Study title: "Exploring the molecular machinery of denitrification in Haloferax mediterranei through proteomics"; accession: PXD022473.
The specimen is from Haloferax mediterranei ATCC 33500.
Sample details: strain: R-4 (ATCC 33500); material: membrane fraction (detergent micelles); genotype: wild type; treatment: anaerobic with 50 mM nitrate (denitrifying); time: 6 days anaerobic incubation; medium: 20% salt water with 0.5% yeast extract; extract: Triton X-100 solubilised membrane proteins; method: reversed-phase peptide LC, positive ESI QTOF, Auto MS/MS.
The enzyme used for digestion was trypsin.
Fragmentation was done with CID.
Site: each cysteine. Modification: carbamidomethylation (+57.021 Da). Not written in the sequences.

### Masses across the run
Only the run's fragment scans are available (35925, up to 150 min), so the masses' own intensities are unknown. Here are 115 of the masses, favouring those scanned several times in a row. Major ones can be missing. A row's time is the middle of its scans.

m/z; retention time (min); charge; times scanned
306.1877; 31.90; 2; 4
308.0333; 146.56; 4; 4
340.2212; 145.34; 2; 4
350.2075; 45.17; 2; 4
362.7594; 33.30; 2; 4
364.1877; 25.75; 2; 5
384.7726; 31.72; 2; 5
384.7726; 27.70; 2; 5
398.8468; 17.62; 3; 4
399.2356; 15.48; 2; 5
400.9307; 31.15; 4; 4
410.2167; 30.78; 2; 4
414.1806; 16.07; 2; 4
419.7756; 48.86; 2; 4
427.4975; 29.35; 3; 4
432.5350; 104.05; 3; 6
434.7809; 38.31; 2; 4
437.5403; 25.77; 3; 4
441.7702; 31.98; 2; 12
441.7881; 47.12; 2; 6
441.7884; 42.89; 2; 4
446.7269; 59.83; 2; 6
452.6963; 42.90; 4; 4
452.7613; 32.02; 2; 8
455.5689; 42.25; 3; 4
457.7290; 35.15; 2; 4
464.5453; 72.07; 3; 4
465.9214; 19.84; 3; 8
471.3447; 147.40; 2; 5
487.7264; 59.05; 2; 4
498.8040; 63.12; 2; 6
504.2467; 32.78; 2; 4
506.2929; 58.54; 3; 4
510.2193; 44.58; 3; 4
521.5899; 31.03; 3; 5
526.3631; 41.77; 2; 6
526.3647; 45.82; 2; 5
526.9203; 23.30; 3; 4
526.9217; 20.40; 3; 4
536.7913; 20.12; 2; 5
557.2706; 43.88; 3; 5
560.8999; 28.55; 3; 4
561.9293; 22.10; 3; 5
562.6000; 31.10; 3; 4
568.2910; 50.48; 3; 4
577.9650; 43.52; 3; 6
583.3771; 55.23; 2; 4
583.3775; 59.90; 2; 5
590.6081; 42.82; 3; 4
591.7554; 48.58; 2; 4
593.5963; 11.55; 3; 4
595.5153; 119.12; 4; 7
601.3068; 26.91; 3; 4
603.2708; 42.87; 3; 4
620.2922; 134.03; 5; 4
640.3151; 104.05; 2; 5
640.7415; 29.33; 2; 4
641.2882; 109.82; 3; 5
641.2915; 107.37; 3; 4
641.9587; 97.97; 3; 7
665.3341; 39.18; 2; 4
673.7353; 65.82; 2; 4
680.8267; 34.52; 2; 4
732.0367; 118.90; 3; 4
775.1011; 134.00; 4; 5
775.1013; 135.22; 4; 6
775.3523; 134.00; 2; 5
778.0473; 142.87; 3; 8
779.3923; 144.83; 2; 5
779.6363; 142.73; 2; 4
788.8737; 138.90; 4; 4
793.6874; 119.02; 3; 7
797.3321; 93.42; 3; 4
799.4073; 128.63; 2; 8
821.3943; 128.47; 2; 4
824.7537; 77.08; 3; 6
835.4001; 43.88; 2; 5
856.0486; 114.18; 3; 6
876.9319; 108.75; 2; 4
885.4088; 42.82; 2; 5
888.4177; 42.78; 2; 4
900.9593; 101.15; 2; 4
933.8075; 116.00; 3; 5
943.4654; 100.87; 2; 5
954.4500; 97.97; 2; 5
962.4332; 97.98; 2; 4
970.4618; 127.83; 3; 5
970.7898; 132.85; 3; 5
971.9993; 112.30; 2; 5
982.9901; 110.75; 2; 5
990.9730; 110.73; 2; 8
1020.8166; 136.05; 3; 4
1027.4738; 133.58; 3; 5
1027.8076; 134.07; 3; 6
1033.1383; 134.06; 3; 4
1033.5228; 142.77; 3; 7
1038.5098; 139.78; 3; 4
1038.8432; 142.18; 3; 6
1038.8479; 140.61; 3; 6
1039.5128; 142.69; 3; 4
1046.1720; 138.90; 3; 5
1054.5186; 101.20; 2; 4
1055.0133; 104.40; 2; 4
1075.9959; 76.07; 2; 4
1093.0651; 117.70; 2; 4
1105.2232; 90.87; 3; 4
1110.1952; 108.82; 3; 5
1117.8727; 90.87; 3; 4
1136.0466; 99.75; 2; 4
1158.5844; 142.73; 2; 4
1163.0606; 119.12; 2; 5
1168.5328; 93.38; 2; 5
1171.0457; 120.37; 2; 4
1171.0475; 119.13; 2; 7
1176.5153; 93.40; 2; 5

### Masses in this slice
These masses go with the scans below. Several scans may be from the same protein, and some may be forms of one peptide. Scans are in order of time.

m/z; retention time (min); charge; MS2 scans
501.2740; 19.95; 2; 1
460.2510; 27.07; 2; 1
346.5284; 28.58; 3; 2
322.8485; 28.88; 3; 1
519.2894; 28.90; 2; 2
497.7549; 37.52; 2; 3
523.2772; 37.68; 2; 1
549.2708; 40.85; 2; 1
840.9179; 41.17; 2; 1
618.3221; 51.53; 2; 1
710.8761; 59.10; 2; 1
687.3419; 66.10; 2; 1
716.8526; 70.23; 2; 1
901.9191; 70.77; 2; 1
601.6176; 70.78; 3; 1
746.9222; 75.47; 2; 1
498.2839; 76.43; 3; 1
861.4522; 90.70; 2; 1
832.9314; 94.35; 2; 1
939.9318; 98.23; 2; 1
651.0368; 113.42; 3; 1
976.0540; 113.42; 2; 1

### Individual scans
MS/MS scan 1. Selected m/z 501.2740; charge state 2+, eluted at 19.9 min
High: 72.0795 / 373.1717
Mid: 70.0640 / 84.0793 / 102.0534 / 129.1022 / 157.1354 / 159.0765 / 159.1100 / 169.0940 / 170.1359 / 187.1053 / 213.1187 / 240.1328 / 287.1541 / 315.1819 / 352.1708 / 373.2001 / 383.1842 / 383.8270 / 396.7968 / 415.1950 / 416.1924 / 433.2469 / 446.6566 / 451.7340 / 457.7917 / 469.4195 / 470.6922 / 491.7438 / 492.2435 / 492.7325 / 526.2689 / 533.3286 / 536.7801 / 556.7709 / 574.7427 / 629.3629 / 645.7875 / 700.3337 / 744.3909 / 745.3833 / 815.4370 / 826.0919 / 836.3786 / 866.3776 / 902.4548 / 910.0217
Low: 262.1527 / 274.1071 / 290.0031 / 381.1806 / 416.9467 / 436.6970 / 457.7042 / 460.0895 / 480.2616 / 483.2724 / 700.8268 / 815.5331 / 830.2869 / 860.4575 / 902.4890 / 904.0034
Possible identities:
1. VSADPVK[Carbamyl]SR - 0.85
Peak annotations:
y_2+: 262.15
y_3+: 433.25
y_5+: 629.36
y_5++: 315.18
y_6+: 744.39
y_7+: 815.44
y_8+: 902.45
y_8++: 451.73
b_2+: 187.11
b_4+: 373.17
b_2-H2O+: 169.09
b_3-H2O+: 240.13
a_2+: 159.11
P immonium: 70.06
V immonium: 72.08

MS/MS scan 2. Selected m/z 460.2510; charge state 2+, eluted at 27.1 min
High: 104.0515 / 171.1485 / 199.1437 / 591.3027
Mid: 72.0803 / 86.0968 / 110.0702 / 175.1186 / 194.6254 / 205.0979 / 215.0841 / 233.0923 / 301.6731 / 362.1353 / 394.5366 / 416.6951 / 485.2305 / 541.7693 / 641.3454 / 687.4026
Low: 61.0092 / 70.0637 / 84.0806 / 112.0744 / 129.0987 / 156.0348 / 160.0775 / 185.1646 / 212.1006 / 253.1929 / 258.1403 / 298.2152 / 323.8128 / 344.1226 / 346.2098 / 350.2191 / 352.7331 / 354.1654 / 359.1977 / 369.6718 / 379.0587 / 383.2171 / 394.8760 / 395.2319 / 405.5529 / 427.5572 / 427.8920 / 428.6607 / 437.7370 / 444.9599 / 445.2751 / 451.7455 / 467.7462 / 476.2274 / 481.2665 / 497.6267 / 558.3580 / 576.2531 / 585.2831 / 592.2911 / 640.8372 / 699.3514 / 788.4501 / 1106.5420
Possible identities:
1. MTELVAQK - 0.99
Peak annotations:
y_3+: 346.21
y_4+: 445.28
y_5+: 558.36
y_6+: 687.40
y_7+: 788.45
b_2+: 233.09
b_3+: 362.14
y_2-NH3+: 258.14
b_2-H2O+: 215.08
b_3-H2O+: 344.12
a_2+: 205.10
V immonium: 72.08
K-NH3 immonium: 84.08
L/I immonium: 86.10
M immonium: 104.05

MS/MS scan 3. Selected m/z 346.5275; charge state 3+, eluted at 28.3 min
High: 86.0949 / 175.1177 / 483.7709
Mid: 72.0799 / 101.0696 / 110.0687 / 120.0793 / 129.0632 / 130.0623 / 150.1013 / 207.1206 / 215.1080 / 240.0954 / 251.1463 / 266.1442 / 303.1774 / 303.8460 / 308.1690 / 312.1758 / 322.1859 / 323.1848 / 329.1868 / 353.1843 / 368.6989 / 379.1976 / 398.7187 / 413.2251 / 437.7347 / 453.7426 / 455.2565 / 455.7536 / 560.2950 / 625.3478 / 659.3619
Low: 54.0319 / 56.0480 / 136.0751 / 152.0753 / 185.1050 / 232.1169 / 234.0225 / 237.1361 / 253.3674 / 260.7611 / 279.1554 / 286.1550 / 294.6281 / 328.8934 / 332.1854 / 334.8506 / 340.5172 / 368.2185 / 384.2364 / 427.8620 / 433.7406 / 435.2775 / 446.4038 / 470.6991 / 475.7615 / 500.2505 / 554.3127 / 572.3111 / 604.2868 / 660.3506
Possible identities:
1. AGLHVFTHR - 0.99
Peak annotations:
y_1+: 175.12
y_2+: 312.18
y_3+: 413.23
y_4+: 560.30
y_5+: 659.36
y_6++: 398.72
y_6+++: 266.14
y_7++: 455.26
y_8++: 483.77
b_6+: 625.35
a_2+: 101.07
parent-H2O+++: 340.52
int(HV): 237.14
int(GLH): 308.17
V immonium: 72.08
L/I immonium: 86.09
H immonium: 110.07
F immonium: 120.08

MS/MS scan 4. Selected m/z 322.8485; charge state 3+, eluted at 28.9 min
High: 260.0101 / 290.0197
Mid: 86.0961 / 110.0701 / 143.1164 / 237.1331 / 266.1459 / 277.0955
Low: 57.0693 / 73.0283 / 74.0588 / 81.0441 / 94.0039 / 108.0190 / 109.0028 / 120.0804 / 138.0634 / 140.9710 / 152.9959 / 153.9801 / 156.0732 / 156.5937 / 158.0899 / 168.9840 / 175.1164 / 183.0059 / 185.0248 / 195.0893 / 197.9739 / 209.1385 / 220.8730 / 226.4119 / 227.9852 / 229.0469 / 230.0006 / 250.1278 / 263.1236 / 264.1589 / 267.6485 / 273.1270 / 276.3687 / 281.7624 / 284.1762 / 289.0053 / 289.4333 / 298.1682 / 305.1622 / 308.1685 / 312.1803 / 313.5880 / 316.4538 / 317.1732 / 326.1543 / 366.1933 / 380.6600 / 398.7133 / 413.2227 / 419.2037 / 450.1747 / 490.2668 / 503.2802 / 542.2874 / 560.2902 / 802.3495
Compared with scan 3, the neutral mass is about 71.04 Da lighter. Shared peaks include that scan's y_1+, y_2+, y_3+, y_4+, y_6++ and y_6+++.
Possible identities:
1. GLHVFTHR - 0.85
Peak annotations:
y_1+: 175.12
y_2+: 312.18
y_2++: 156.59
y_3+: 413.22
y_4+: 560.29
y_6++: 398.71
y_6+++: 266.15
b_3+: 308.17
y_1-NH3+: 158.09
y_4-H2O+: 542.29
a_2+: 143.12
parent-NH3+++: 317.17
T immonium: 74.06
L/I immonium: 86.10
H immonium: 110.07
F immonium: 120.08

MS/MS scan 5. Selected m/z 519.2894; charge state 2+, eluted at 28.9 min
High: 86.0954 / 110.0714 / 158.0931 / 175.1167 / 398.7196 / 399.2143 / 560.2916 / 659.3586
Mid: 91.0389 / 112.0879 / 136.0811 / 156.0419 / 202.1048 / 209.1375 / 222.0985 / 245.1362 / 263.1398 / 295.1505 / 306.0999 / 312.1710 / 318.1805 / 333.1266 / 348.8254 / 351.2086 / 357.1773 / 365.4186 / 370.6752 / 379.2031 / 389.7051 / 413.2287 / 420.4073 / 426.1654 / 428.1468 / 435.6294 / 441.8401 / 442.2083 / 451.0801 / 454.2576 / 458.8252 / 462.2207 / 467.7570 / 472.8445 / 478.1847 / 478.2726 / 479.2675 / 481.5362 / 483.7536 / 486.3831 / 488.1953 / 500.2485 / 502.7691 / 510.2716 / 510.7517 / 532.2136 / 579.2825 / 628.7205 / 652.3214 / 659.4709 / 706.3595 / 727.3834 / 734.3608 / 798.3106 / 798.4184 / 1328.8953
The same neutral mass as scan 3, in a different charge state. The peaks in common include that scan's y_1+, y_2+, y_3+, y_4+, y_5+ and y_6++.
Possible identities:
1. AGLHVFTHR - 0.99
Peak annotations:
y_1+: 175.12
y_2+: 312.17
y_3+: 413.23
y_4+: 560.29
y_5+: 659.36
y_6++: 398.72
b_4+: 379.20
b_5+: 478.27
y_1-NH3+: 158.09
y_2-NH3+: 295.15
y_6-H2O++: 389.71
parent-H2O++: 510.27
L/I immonium: 86.10
H immonium: 110.07
R-NH3 immonium: 112.09

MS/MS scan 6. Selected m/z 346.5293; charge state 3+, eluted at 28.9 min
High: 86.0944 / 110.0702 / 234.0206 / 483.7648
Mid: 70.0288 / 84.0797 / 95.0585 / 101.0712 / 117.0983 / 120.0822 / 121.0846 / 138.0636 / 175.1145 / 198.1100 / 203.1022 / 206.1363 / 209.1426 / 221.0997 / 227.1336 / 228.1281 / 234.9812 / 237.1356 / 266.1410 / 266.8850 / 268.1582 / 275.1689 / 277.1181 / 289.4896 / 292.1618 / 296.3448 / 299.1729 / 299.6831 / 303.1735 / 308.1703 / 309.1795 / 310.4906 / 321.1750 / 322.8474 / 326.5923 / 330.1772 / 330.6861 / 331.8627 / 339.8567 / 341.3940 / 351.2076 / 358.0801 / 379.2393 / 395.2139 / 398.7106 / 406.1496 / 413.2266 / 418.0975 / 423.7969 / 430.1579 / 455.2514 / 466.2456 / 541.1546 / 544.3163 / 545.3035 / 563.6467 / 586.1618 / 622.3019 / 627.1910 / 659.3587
The same neutral mass as scan 5, at another charge and at about the same time. Shared peaks include that scan's y_1+, y_3+, y_5+ and y_6++.
Possible identities:
1. AGLHVFTHR - 0.98
Peak annotations:
y_1+: 175.11
y_3+: 413.23
y_5+: 659.36
y_5++: 330.18
y_6++: 398.71
y_7++: 455.25
y_8++: 483.76
y_8+++: 322.85
y_3-H2O+: 395.21
y_3-H2O++: 198.11
y_5-H2O++: 321.18
a_2+: 101.07
int(GLH): 308.17
L/I immonium: 86.09
H immonium: 110.07
F immonium: 120.08

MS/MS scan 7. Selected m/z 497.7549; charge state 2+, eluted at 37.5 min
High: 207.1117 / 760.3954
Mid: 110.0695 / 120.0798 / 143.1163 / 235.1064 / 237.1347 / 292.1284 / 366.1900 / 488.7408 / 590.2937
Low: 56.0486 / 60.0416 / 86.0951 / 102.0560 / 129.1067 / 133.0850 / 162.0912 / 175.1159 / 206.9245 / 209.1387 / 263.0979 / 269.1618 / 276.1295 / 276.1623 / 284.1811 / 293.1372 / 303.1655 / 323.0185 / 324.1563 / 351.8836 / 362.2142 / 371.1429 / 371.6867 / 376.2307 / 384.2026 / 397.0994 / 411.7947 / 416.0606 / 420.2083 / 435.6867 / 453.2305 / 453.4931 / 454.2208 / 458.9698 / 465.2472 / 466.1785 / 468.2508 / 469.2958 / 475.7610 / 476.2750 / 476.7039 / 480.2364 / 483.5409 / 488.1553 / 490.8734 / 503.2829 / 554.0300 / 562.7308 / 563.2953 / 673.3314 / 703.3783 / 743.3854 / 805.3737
Possible identities:
1. SFGLTNAER - 0.95
Peak annotations:
y_1+: 175.12
y_5+: 590.29
y_6+: 703.38
y_7+: 760.40
b_2+: 235.11
b_3+: 292.13
b_7-H2O+: 673.33
a_2+: 207.11
parent-H2O++: 488.74
L/I immonium: 86.10
E immonium: 102.06
F immonium: 120.08

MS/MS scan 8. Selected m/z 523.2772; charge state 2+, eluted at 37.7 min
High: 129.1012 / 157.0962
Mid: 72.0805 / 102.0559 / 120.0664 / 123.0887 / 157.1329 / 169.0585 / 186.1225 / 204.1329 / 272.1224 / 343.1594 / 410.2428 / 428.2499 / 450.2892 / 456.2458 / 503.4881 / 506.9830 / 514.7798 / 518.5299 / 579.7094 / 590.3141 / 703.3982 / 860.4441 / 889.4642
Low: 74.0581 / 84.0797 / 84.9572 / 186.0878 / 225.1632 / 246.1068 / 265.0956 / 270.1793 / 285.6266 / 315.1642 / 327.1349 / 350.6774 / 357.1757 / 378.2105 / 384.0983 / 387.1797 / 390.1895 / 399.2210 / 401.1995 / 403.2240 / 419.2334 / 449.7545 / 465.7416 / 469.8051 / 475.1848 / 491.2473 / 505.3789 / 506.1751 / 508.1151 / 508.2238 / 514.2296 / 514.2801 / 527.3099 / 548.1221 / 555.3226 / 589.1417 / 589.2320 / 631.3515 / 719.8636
Possible identities:
1. GVDALVTGEGK - 0.90
Peak annotations:
y_2+: 204.13
y_5+: 491.25
y_6+: 590.31
y_7+: 703.40
y_9+: 889.46
b_2+: 157.10
b_3+: 272.12
b_4+: 343.16
b_5+: 456.25
b_6+: 555.32
y_2-H2O+: 186.12
y_3-H2O+: 315.16
a_2+: 129.10
a_5+: 428.25
parent-H2O++: 514.28
int(VDAL): 399.22
V immonium: 72.08
K-NH3 immonium: 84.08
E immonium: 102.06

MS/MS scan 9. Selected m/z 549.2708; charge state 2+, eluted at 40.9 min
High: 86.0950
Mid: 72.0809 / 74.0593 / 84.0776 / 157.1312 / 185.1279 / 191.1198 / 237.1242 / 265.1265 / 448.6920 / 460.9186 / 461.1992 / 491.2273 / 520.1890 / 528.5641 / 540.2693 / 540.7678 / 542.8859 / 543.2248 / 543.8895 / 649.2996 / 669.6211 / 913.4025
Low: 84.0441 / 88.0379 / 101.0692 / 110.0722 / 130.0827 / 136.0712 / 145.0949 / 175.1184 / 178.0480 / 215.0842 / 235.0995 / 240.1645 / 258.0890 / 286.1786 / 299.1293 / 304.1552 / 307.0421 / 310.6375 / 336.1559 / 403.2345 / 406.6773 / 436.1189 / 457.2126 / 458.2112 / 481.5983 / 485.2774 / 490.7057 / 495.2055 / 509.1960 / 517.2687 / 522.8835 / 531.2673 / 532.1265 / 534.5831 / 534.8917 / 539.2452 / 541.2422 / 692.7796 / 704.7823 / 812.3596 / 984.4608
Possible identities:
1. LATYDMVER - 0.99
Peak annotations:
y_1+: 175.12
y_3+: 403.23
y_5+: 649.30
y_6+: 812.36
y_6++: 406.68
y_7+: 913.40
y_7++: 457.21
y_8+: 984.46
b_2+: 185.13
b_3+: 286.18
y_7-NH3++: 448.69
a_2+: 157.13
parent-H2O++: 540.27
int(ATY): 336.16
V immonium: 72.08
T immonium: 74.06
E-H2O immonium: 84.04
L/I immonium: 86.10
D immonium: 88.04

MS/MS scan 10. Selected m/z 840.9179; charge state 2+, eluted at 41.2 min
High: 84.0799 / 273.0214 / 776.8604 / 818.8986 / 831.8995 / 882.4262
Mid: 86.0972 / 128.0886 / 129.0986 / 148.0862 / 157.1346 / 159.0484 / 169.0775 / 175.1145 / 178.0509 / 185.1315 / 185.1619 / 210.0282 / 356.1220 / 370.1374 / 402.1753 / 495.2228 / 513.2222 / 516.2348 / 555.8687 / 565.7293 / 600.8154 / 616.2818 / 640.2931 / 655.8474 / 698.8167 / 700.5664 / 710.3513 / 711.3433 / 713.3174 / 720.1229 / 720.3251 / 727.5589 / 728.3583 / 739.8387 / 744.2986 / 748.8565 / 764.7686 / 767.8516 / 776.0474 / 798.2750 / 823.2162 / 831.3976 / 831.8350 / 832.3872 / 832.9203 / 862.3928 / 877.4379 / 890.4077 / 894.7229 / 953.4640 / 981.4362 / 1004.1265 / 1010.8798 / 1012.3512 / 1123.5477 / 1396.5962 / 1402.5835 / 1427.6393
Possible identities:
1. IAGGSGDGIASTSQNFAK - 0.60
Peak annotations:
y_8+: 882.43
y_9+: 953.46
y_16++: 748.86
b_2+: 185.13
b_9+: 728.36
y_15-H2O++: 711.34
y_16-H2O++: 739.84
b_9-H2O+: 710.35
a_2+: 157.13
parent-H2O++: 831.90
parent-NH3++: 832.39
K-NH3 immonium: 84.08
L/I immonium: 86.10

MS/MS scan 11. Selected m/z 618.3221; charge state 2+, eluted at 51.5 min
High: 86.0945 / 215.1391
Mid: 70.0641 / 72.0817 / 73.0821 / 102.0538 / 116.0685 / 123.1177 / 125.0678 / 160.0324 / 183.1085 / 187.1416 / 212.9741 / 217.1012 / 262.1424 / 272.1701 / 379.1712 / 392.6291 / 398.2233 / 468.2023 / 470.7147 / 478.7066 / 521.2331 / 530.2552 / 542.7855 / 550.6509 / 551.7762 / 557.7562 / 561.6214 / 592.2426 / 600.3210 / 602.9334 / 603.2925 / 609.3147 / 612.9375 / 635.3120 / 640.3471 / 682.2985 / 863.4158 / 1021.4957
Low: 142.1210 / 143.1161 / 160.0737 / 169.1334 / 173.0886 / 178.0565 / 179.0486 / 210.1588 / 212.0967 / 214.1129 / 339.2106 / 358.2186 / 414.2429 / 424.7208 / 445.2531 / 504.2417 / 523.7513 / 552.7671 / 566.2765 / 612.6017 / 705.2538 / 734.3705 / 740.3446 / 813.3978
Possible identities:
1. LTGTEVDFTRP - 0.98
Peak annotations:
y_1+: 116.07
y_2+: 272.17
y_5+: 635.31
y_6+: 734.37
y_9+: 1021.50
b_2+: 215.14
b_8+: 863.42
y_10-H2O++: 552.77
b_10-H2O++: 551.78
a_2+: 187.14
parent-H2O++: 609.31
P immonium: 70.06
V immonium: 72.08
L/I immonium: 86.09
E immonium: 102.05

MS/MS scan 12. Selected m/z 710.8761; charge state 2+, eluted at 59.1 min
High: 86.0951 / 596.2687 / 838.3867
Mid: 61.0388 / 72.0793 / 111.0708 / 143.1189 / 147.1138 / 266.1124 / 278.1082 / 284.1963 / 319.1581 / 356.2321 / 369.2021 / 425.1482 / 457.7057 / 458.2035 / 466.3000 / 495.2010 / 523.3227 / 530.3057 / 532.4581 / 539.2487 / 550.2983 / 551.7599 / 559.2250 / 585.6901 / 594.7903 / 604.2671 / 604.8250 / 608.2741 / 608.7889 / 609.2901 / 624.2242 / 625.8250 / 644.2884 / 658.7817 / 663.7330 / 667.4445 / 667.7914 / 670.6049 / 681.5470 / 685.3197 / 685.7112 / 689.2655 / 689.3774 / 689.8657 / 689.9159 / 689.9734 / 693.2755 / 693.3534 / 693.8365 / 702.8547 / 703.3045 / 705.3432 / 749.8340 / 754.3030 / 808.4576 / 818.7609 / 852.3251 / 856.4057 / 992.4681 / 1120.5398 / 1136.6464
Possible identities:
1. GLIQK[Carbamyl]ELGGYGDK - 0.90
Peak annotations:
y_1+: 147.11
y_3+: 319.16
y_5+: 539.25
y_6+: 596.27
y_8+: 838.39
y_11++: 625.83
b_3+: 284.20
y_9-NH3+: 992.47
y_10-NH3+: 1120.54
b_7-NH3+: 808.46
a_2+: 143.12
L/I immonium: 86.10

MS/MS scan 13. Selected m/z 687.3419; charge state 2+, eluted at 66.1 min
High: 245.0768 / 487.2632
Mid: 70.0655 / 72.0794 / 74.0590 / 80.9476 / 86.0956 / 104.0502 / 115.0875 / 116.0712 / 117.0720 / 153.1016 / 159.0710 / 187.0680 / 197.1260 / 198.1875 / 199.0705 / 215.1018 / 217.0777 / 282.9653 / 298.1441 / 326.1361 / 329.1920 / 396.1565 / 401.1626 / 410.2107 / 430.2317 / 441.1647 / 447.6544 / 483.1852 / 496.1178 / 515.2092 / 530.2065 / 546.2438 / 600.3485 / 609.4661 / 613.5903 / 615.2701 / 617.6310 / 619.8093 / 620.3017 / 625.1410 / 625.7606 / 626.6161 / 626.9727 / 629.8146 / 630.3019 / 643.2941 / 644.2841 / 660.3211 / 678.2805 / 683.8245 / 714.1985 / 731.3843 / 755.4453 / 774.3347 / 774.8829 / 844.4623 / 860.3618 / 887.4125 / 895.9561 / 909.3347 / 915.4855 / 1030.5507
Possible identities:
1. EDVDALMLGTGRP - 0.99
Peak annotations:
y_1+: 116.07
y_3+: 329.19
y_5+: 487.26
y_6+: 600.35
y_7+: 731.38
y_8+: 844.46
y_10+: 1030.55
b_2+: 245.08
b_5+: 530.21
b_6+: 643.29
b_7+: 774.33
b_8+: 887.41
b_12++: 629.81
b_3-H2O+: 326.14
b_4-H2O+: 441.16
a_2+: 217.08
int(DV): 215.10
P immonium: 70.07
V immonium: 72.08
T immonium: 74.06
L/I immonium: 86.10
M immonium: 104.05

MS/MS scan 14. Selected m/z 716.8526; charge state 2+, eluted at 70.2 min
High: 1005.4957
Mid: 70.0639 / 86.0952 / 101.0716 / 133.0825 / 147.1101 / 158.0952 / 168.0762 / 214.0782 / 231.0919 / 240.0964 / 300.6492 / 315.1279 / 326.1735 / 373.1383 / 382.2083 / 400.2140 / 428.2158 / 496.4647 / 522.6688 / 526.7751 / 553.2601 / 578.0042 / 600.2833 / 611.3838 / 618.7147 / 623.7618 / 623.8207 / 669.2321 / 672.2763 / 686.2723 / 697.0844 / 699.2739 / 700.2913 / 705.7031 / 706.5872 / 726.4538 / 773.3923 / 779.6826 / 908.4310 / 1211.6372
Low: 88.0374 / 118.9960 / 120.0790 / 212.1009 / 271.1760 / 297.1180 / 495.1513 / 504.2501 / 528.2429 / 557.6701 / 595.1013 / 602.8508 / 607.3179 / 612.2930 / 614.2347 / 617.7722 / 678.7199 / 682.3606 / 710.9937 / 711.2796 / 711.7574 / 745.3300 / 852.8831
Possible identities:
1. EGAGLPEDAGELFK - 0.90
Peak annotations:
y_1+: 147.11
y_8+: 908.43
y_9+: 1005.50
y_12++: 623.82
b_4+: 315.13
b_5+: 428.22
b_3-H2O+: 240.10
b_4-H2O+: 297.12
P immonium: 70.06
L/I immonium: 86.10
F immonium: 120.08

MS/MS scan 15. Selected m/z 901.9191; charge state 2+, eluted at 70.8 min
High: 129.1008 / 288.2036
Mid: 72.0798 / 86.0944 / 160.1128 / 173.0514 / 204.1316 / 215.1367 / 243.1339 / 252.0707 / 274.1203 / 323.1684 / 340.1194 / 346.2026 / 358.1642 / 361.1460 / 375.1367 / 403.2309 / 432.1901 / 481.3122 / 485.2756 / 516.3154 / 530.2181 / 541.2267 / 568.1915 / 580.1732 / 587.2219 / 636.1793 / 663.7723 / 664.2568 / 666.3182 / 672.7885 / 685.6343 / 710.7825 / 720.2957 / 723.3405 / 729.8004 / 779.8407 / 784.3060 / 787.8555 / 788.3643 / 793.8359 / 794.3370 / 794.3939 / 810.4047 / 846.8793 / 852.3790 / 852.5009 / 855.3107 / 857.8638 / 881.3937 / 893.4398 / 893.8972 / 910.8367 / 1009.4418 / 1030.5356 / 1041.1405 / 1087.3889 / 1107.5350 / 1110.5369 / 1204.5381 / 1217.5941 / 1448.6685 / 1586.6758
Possible identities:
1. VEENDWHVYDIDLR - 0.99
Peak annotations:
y_2+: 288.20
y_3+: 403.23
y_4+: 516.32
y_6+: 794.39
y_8+: 1030.54
y_10++: 666.32
y_11++: 723.34
y_12++: 787.86
y_13++: 852.38
b_3+: 358.16
b_5+: 587.22
b_8+: 1009.44
V immonium: 72.08
L/I immonium: 86.09
y_12++ 13C: 788.36

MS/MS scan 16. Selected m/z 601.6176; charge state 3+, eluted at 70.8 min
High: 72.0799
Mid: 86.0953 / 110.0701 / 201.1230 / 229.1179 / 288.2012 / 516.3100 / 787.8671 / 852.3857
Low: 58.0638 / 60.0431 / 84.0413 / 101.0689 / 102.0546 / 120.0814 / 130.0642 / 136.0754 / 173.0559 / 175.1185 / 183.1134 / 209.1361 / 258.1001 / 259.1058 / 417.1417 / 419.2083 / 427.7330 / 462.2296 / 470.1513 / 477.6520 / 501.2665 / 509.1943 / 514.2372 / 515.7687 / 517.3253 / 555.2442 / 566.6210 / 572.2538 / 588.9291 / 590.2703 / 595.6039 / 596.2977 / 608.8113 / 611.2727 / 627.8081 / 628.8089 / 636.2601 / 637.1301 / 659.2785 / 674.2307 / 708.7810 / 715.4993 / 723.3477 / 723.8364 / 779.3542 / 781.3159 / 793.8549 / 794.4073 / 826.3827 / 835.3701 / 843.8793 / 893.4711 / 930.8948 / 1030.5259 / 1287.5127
Same neutral mass as scan 15, at another charge and at about the same time. The peaks in common include scan 15's y_2+, y_4+, y_6+, y_8+, y_11++, y_12++ and y_13++.
Possible identities:
1. VEENDWHVYDIDLR - 0.99
Peak annotations:
y_1+: 175.12
y_2+: 288.20
y_4+: 516.31
y_6+: 794.41
y_7+: 893.47
y_8+: 1030.53
y_8++: 515.77
y_9++: 608.81
y_11++: 723.35
y_12++: 787.87
y_13++: 852.39
b_2+: 229.12
b_10+: 1287.51
y_12-NH3++: 779.35
y_13-NH3++: 843.88
a_2+: 201.12
parent-H2O+++: 595.60
V immonium: 72.08
L/I immonium: 86.10
E immonium: 102.05
H immonium: 110.07
Y immonium: 136.08

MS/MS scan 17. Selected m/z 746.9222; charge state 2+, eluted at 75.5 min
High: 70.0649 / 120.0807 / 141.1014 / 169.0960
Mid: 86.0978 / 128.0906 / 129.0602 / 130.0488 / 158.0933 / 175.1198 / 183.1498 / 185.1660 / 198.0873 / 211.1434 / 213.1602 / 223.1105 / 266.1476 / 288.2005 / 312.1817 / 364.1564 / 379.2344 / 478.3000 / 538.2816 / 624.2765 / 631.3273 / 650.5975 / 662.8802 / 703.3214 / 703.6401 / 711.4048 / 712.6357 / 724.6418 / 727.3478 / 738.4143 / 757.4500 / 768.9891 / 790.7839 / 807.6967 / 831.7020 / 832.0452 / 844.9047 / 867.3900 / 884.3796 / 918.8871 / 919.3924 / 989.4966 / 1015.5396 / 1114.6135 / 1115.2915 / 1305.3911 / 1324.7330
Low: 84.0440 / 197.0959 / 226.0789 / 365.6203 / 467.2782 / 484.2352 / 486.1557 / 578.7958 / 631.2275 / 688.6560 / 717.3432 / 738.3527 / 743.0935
Possible identities:
1. APPLVEENEILLR - 0.99
Peak annotations:
y_1+: 175.12
y_2+: 288.20
y_6+: 757.45
y_8+: 1015.54
y_9+: 1114.61
y_11+: 1324.73
y_11++: 662.88
y_12++: 711.40
b_2+: 169.10
b_3+: 266.15
b_4+: 379.23
b_5+: 478.30
y_1-NH3+: 158.09
a_2+: 141.10
parent-NH3++: 738.41
int(PL-CO): 183.15
int(LV-CO): 185.17
int(PL): 211.14
int(LV): 213.16
P immonium: 70.06
E-H2O immonium: 84.04
L/I immonium: 86.10

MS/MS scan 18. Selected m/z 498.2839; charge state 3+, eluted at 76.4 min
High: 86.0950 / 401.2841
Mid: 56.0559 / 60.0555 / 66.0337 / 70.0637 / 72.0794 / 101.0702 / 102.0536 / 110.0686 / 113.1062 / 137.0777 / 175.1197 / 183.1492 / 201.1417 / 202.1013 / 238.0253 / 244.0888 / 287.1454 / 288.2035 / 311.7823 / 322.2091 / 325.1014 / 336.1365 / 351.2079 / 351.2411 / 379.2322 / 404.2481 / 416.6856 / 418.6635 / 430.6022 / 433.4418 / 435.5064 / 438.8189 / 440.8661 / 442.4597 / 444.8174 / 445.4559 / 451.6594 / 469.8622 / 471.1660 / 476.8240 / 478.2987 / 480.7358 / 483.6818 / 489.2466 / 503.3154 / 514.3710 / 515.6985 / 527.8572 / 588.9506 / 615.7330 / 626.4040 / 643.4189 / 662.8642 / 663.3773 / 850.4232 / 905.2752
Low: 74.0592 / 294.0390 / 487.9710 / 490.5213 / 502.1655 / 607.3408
Same neutral mass as scan 17, in a different charge state. Recurring here: that scan's b_4+, b_5+, y_1+, y_2+ and y_11++.
Possible identities:
1. APPLVEENEILLR - 0.99
Peak annotations:
y_1+: 175.12
y_2+: 288.20
y_3+: 401.28
y_4+: 514.37
y_5+: 643.42
y_5++: 322.21
y_11++: 662.86
b_4+: 379.23
b_5+: 478.30
b_6+: 607.34
b_8+: 850.42
P immonium: 70.06
V immonium: 72.08
L/I immonium: 86.10
E immonium: 102.05

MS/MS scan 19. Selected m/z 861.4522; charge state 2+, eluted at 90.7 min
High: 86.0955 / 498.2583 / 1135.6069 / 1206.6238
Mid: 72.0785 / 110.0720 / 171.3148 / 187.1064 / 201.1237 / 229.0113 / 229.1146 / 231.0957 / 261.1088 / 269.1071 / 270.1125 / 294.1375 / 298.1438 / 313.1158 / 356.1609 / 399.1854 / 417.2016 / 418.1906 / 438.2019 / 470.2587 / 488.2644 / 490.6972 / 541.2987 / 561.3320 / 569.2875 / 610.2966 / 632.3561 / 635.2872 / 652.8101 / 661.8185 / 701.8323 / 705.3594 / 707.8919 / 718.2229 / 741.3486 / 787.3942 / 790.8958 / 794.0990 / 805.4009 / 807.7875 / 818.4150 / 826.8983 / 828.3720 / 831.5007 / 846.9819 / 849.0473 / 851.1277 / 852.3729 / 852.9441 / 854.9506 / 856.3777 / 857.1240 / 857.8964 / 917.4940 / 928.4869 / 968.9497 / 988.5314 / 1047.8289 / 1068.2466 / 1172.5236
Possible identities:
1. SVETVAFAVDAAEATIK - 0.99
Peak annotations:
y_5+: 561.33
y_6+: 632.36
y_8+: 818.42
y_9+: 917.49
y_10+: 988.53
y_11+: 1135.61
y_12+: 1206.62
b_2+: 187.11
b_4+: 417.20
b_8+: 805.40
b_3-H2O+: 298.14
b_4-H2O+: 399.19
b_5-H2O+: 498.26
b_6-H2O+: 569.29
b_8-H2O+: 787.39
parent-NH3++: 852.94
int(TV): 201.12
int(ET): 231.10
V immonium: 72.08
L/I immonium: 86.10

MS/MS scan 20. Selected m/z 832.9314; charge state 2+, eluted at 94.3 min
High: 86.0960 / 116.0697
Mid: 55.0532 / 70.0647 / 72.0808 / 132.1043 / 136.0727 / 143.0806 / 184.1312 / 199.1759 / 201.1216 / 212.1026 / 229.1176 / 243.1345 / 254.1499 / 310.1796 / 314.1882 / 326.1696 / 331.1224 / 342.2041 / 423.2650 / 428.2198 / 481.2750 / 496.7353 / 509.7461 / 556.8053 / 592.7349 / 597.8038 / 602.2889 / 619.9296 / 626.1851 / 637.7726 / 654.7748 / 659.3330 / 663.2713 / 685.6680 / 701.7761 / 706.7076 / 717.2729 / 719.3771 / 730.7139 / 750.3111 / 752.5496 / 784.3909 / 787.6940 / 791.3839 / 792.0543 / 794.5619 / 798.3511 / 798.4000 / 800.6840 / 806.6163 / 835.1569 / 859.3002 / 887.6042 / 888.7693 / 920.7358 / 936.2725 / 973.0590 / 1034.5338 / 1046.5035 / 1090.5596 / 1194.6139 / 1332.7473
Possible identities:
1. DILETVGHYVDIYK - 0.90
Peak annotations:
y_2+: 310.18
y_3+: 423.27
y_10+: 1194.61
y_10++: 597.80
b_2+: 229.12
b_3+: 342.20
a_2+: 201.12
V immonium: 72.08
L/I immonium: 86.10

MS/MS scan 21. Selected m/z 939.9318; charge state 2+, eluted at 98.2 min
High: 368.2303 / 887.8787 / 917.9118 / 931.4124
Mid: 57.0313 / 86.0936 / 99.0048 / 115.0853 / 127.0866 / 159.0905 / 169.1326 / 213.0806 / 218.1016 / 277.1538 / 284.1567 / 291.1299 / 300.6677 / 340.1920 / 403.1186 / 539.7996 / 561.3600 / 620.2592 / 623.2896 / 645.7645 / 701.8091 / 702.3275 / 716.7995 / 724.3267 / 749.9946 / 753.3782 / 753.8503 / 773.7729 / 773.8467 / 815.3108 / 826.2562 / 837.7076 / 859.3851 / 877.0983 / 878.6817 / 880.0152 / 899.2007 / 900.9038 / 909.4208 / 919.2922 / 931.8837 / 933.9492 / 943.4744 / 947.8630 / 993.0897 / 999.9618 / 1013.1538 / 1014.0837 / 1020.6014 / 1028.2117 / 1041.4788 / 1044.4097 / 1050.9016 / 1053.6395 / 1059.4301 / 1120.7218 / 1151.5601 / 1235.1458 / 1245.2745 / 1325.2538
Possible identities: not identified

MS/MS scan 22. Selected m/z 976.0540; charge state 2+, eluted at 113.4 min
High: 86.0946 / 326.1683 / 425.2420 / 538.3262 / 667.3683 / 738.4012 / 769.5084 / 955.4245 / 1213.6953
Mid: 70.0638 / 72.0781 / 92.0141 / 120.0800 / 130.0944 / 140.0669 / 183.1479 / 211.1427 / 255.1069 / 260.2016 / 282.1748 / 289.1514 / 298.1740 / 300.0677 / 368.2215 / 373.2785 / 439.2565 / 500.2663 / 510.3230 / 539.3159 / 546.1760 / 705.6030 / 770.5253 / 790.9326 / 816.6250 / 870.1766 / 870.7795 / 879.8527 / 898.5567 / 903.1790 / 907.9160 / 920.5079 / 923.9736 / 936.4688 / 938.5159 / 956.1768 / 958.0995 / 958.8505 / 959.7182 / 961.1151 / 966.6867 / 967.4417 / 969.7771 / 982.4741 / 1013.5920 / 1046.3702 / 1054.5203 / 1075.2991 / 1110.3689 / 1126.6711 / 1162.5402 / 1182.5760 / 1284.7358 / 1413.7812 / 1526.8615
Possible identities:
1. PLDVLEASLDEPVTVLLK - 0.99
Peak annotations:
y_2+: 260.20
y_3+: 373.28
y_7+: 769.51
y_8+: 898.56
y_9+: 1013.59
y_10+: 1126.67
y_11+: 1213.70
y_12+: 1284.74
y_13+: 1413.78
y_14+: 1526.86
b_2+: 211.14
b_3+: 326.17
b_4+: 425.24
b_5+: 538.33
b_6+: 667.37
b_7+: 738.40
b_9+: 938.52
b_11+: 1182.58
b_9-H2O+: 920.51
a_2+: 183.15
a_3+: 298.17
a_5+: 510.32
P immonium: 70.06
V immonium: 72.08
L/I immonium: 86.09

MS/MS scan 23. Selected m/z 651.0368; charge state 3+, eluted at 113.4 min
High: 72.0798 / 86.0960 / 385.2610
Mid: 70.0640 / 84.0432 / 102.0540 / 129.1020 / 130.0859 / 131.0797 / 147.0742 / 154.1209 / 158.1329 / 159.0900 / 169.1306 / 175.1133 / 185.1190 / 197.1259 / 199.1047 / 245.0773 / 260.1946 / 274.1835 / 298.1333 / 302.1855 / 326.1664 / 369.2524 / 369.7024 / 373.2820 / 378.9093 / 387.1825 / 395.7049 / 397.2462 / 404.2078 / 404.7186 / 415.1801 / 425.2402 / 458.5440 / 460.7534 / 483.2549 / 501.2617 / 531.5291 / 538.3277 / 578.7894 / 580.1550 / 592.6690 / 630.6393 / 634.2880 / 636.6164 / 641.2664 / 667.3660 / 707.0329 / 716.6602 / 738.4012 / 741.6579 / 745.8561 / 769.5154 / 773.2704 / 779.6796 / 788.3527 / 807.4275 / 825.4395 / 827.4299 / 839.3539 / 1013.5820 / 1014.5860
The same neutral mass as scan 22, at another charge and at about the same time. Recurring here: scan 22's b_4+, b_5+, b_6+, b_7+, y_2+, y_3+, y_7+ and y_9+.
Possible identities:
1. PLDVLEASLDEPVTVLLK - 0.99
Peak annotations:
y_2+: 260.19
y_3+: 373.28
y_7+: 769.52
y_7++: 385.26
y_9+: 1013.58
b_3+: 326.17
b_4+: 425.24
b_5+: 538.33
b_6+: 667.37
b_7+: 738.40
b_8+: 825.44
y_1-H2O+: 129.10
y_1-NH3+: 130.09
b_8-H2O+: 807.43
a_4+: 397.25
P immonium: 70.06
V immonium: 72.08
E-H2O immonium: 84.04
L/I immonium: 86.10
E immonium: 102.05

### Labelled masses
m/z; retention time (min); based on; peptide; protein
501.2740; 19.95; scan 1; VSADPVK[Carbamyl]SR; porA
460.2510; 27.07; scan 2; MTELVAQK; Phosphosulfolactate synthase (I3R9U1)
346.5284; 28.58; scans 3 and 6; AGLHVFTHR; porA
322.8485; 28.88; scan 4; GLHVFTHR; porA
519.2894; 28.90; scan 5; AGLHVFTHR; porA
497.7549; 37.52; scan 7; SFGLTNAER; pus10
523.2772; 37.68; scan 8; GVDALVTGEGK; NGG1p interacting factor 3 (I3R6Y5)
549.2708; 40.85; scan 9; LATYDMVER; pus10
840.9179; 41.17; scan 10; IAGGSGDGIASTSQNFAK (uncertain); porA, if the peptide is right
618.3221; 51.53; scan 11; LTGTEVDFTRP; pus10
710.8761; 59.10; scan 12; GLIQK[Carbamyl]ELGGYGDK; porA
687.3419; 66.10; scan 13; EDVDALMLGTGRP; pus10
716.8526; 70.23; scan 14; EGAGLPEDAGELFK; pus10
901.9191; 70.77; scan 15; VEENDWHVYDIDLR; porA
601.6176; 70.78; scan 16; VEENDWHVYDIDLR; porA
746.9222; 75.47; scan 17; APPLVEENEILLR; pus10
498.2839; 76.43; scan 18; APPLVEENEILLR; pus10
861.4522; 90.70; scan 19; SVETVAFAVDAAEATIK; NGG1p interacting factor 3 (I3R6Y5)
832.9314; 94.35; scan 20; DILETVGHYVDIYK; Phosphosulfolactate synthase (I3R9U1)
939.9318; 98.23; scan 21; no label; -
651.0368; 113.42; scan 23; PLDVLEASLDEPVTVLLK; lsm1
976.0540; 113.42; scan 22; PLDVLEASLDEPVTVLLK; lsm1

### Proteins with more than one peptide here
- Scans 1, 3, 4, 5, 6, 12, 15 and 16: 5 peptides of 2-oxoglutarate synthase subunit KorA (porA, I3R4C1). These scans cover residues 32-40, 57-65, 129-142 and 575-587 of its 631 residues. Scan 10 may belong here too.
- Scans 2 and 20: 2 peptides of Phosphosulfolactate synthase (HFX_5167, I3R9U1). These scans cover residues 43-56 and 133-140 of its 275 residues.
- Scans 7, 9, 11, 13, 14, 17 and 18: 6 peptides of tRNA pseudouridine synthase Pus10 (pus10, I3R6A4). These scans cover residues 29-37, 96-122, 136-146, 239-251 and 288-296 of its 427 residues.
- Scans 8 and 19: 2 peptides of NGG1p interacting factor 3 (HFX_2308, I3R6Y5). These scans cover residues 37-53 and 193-203 of its 253 residues.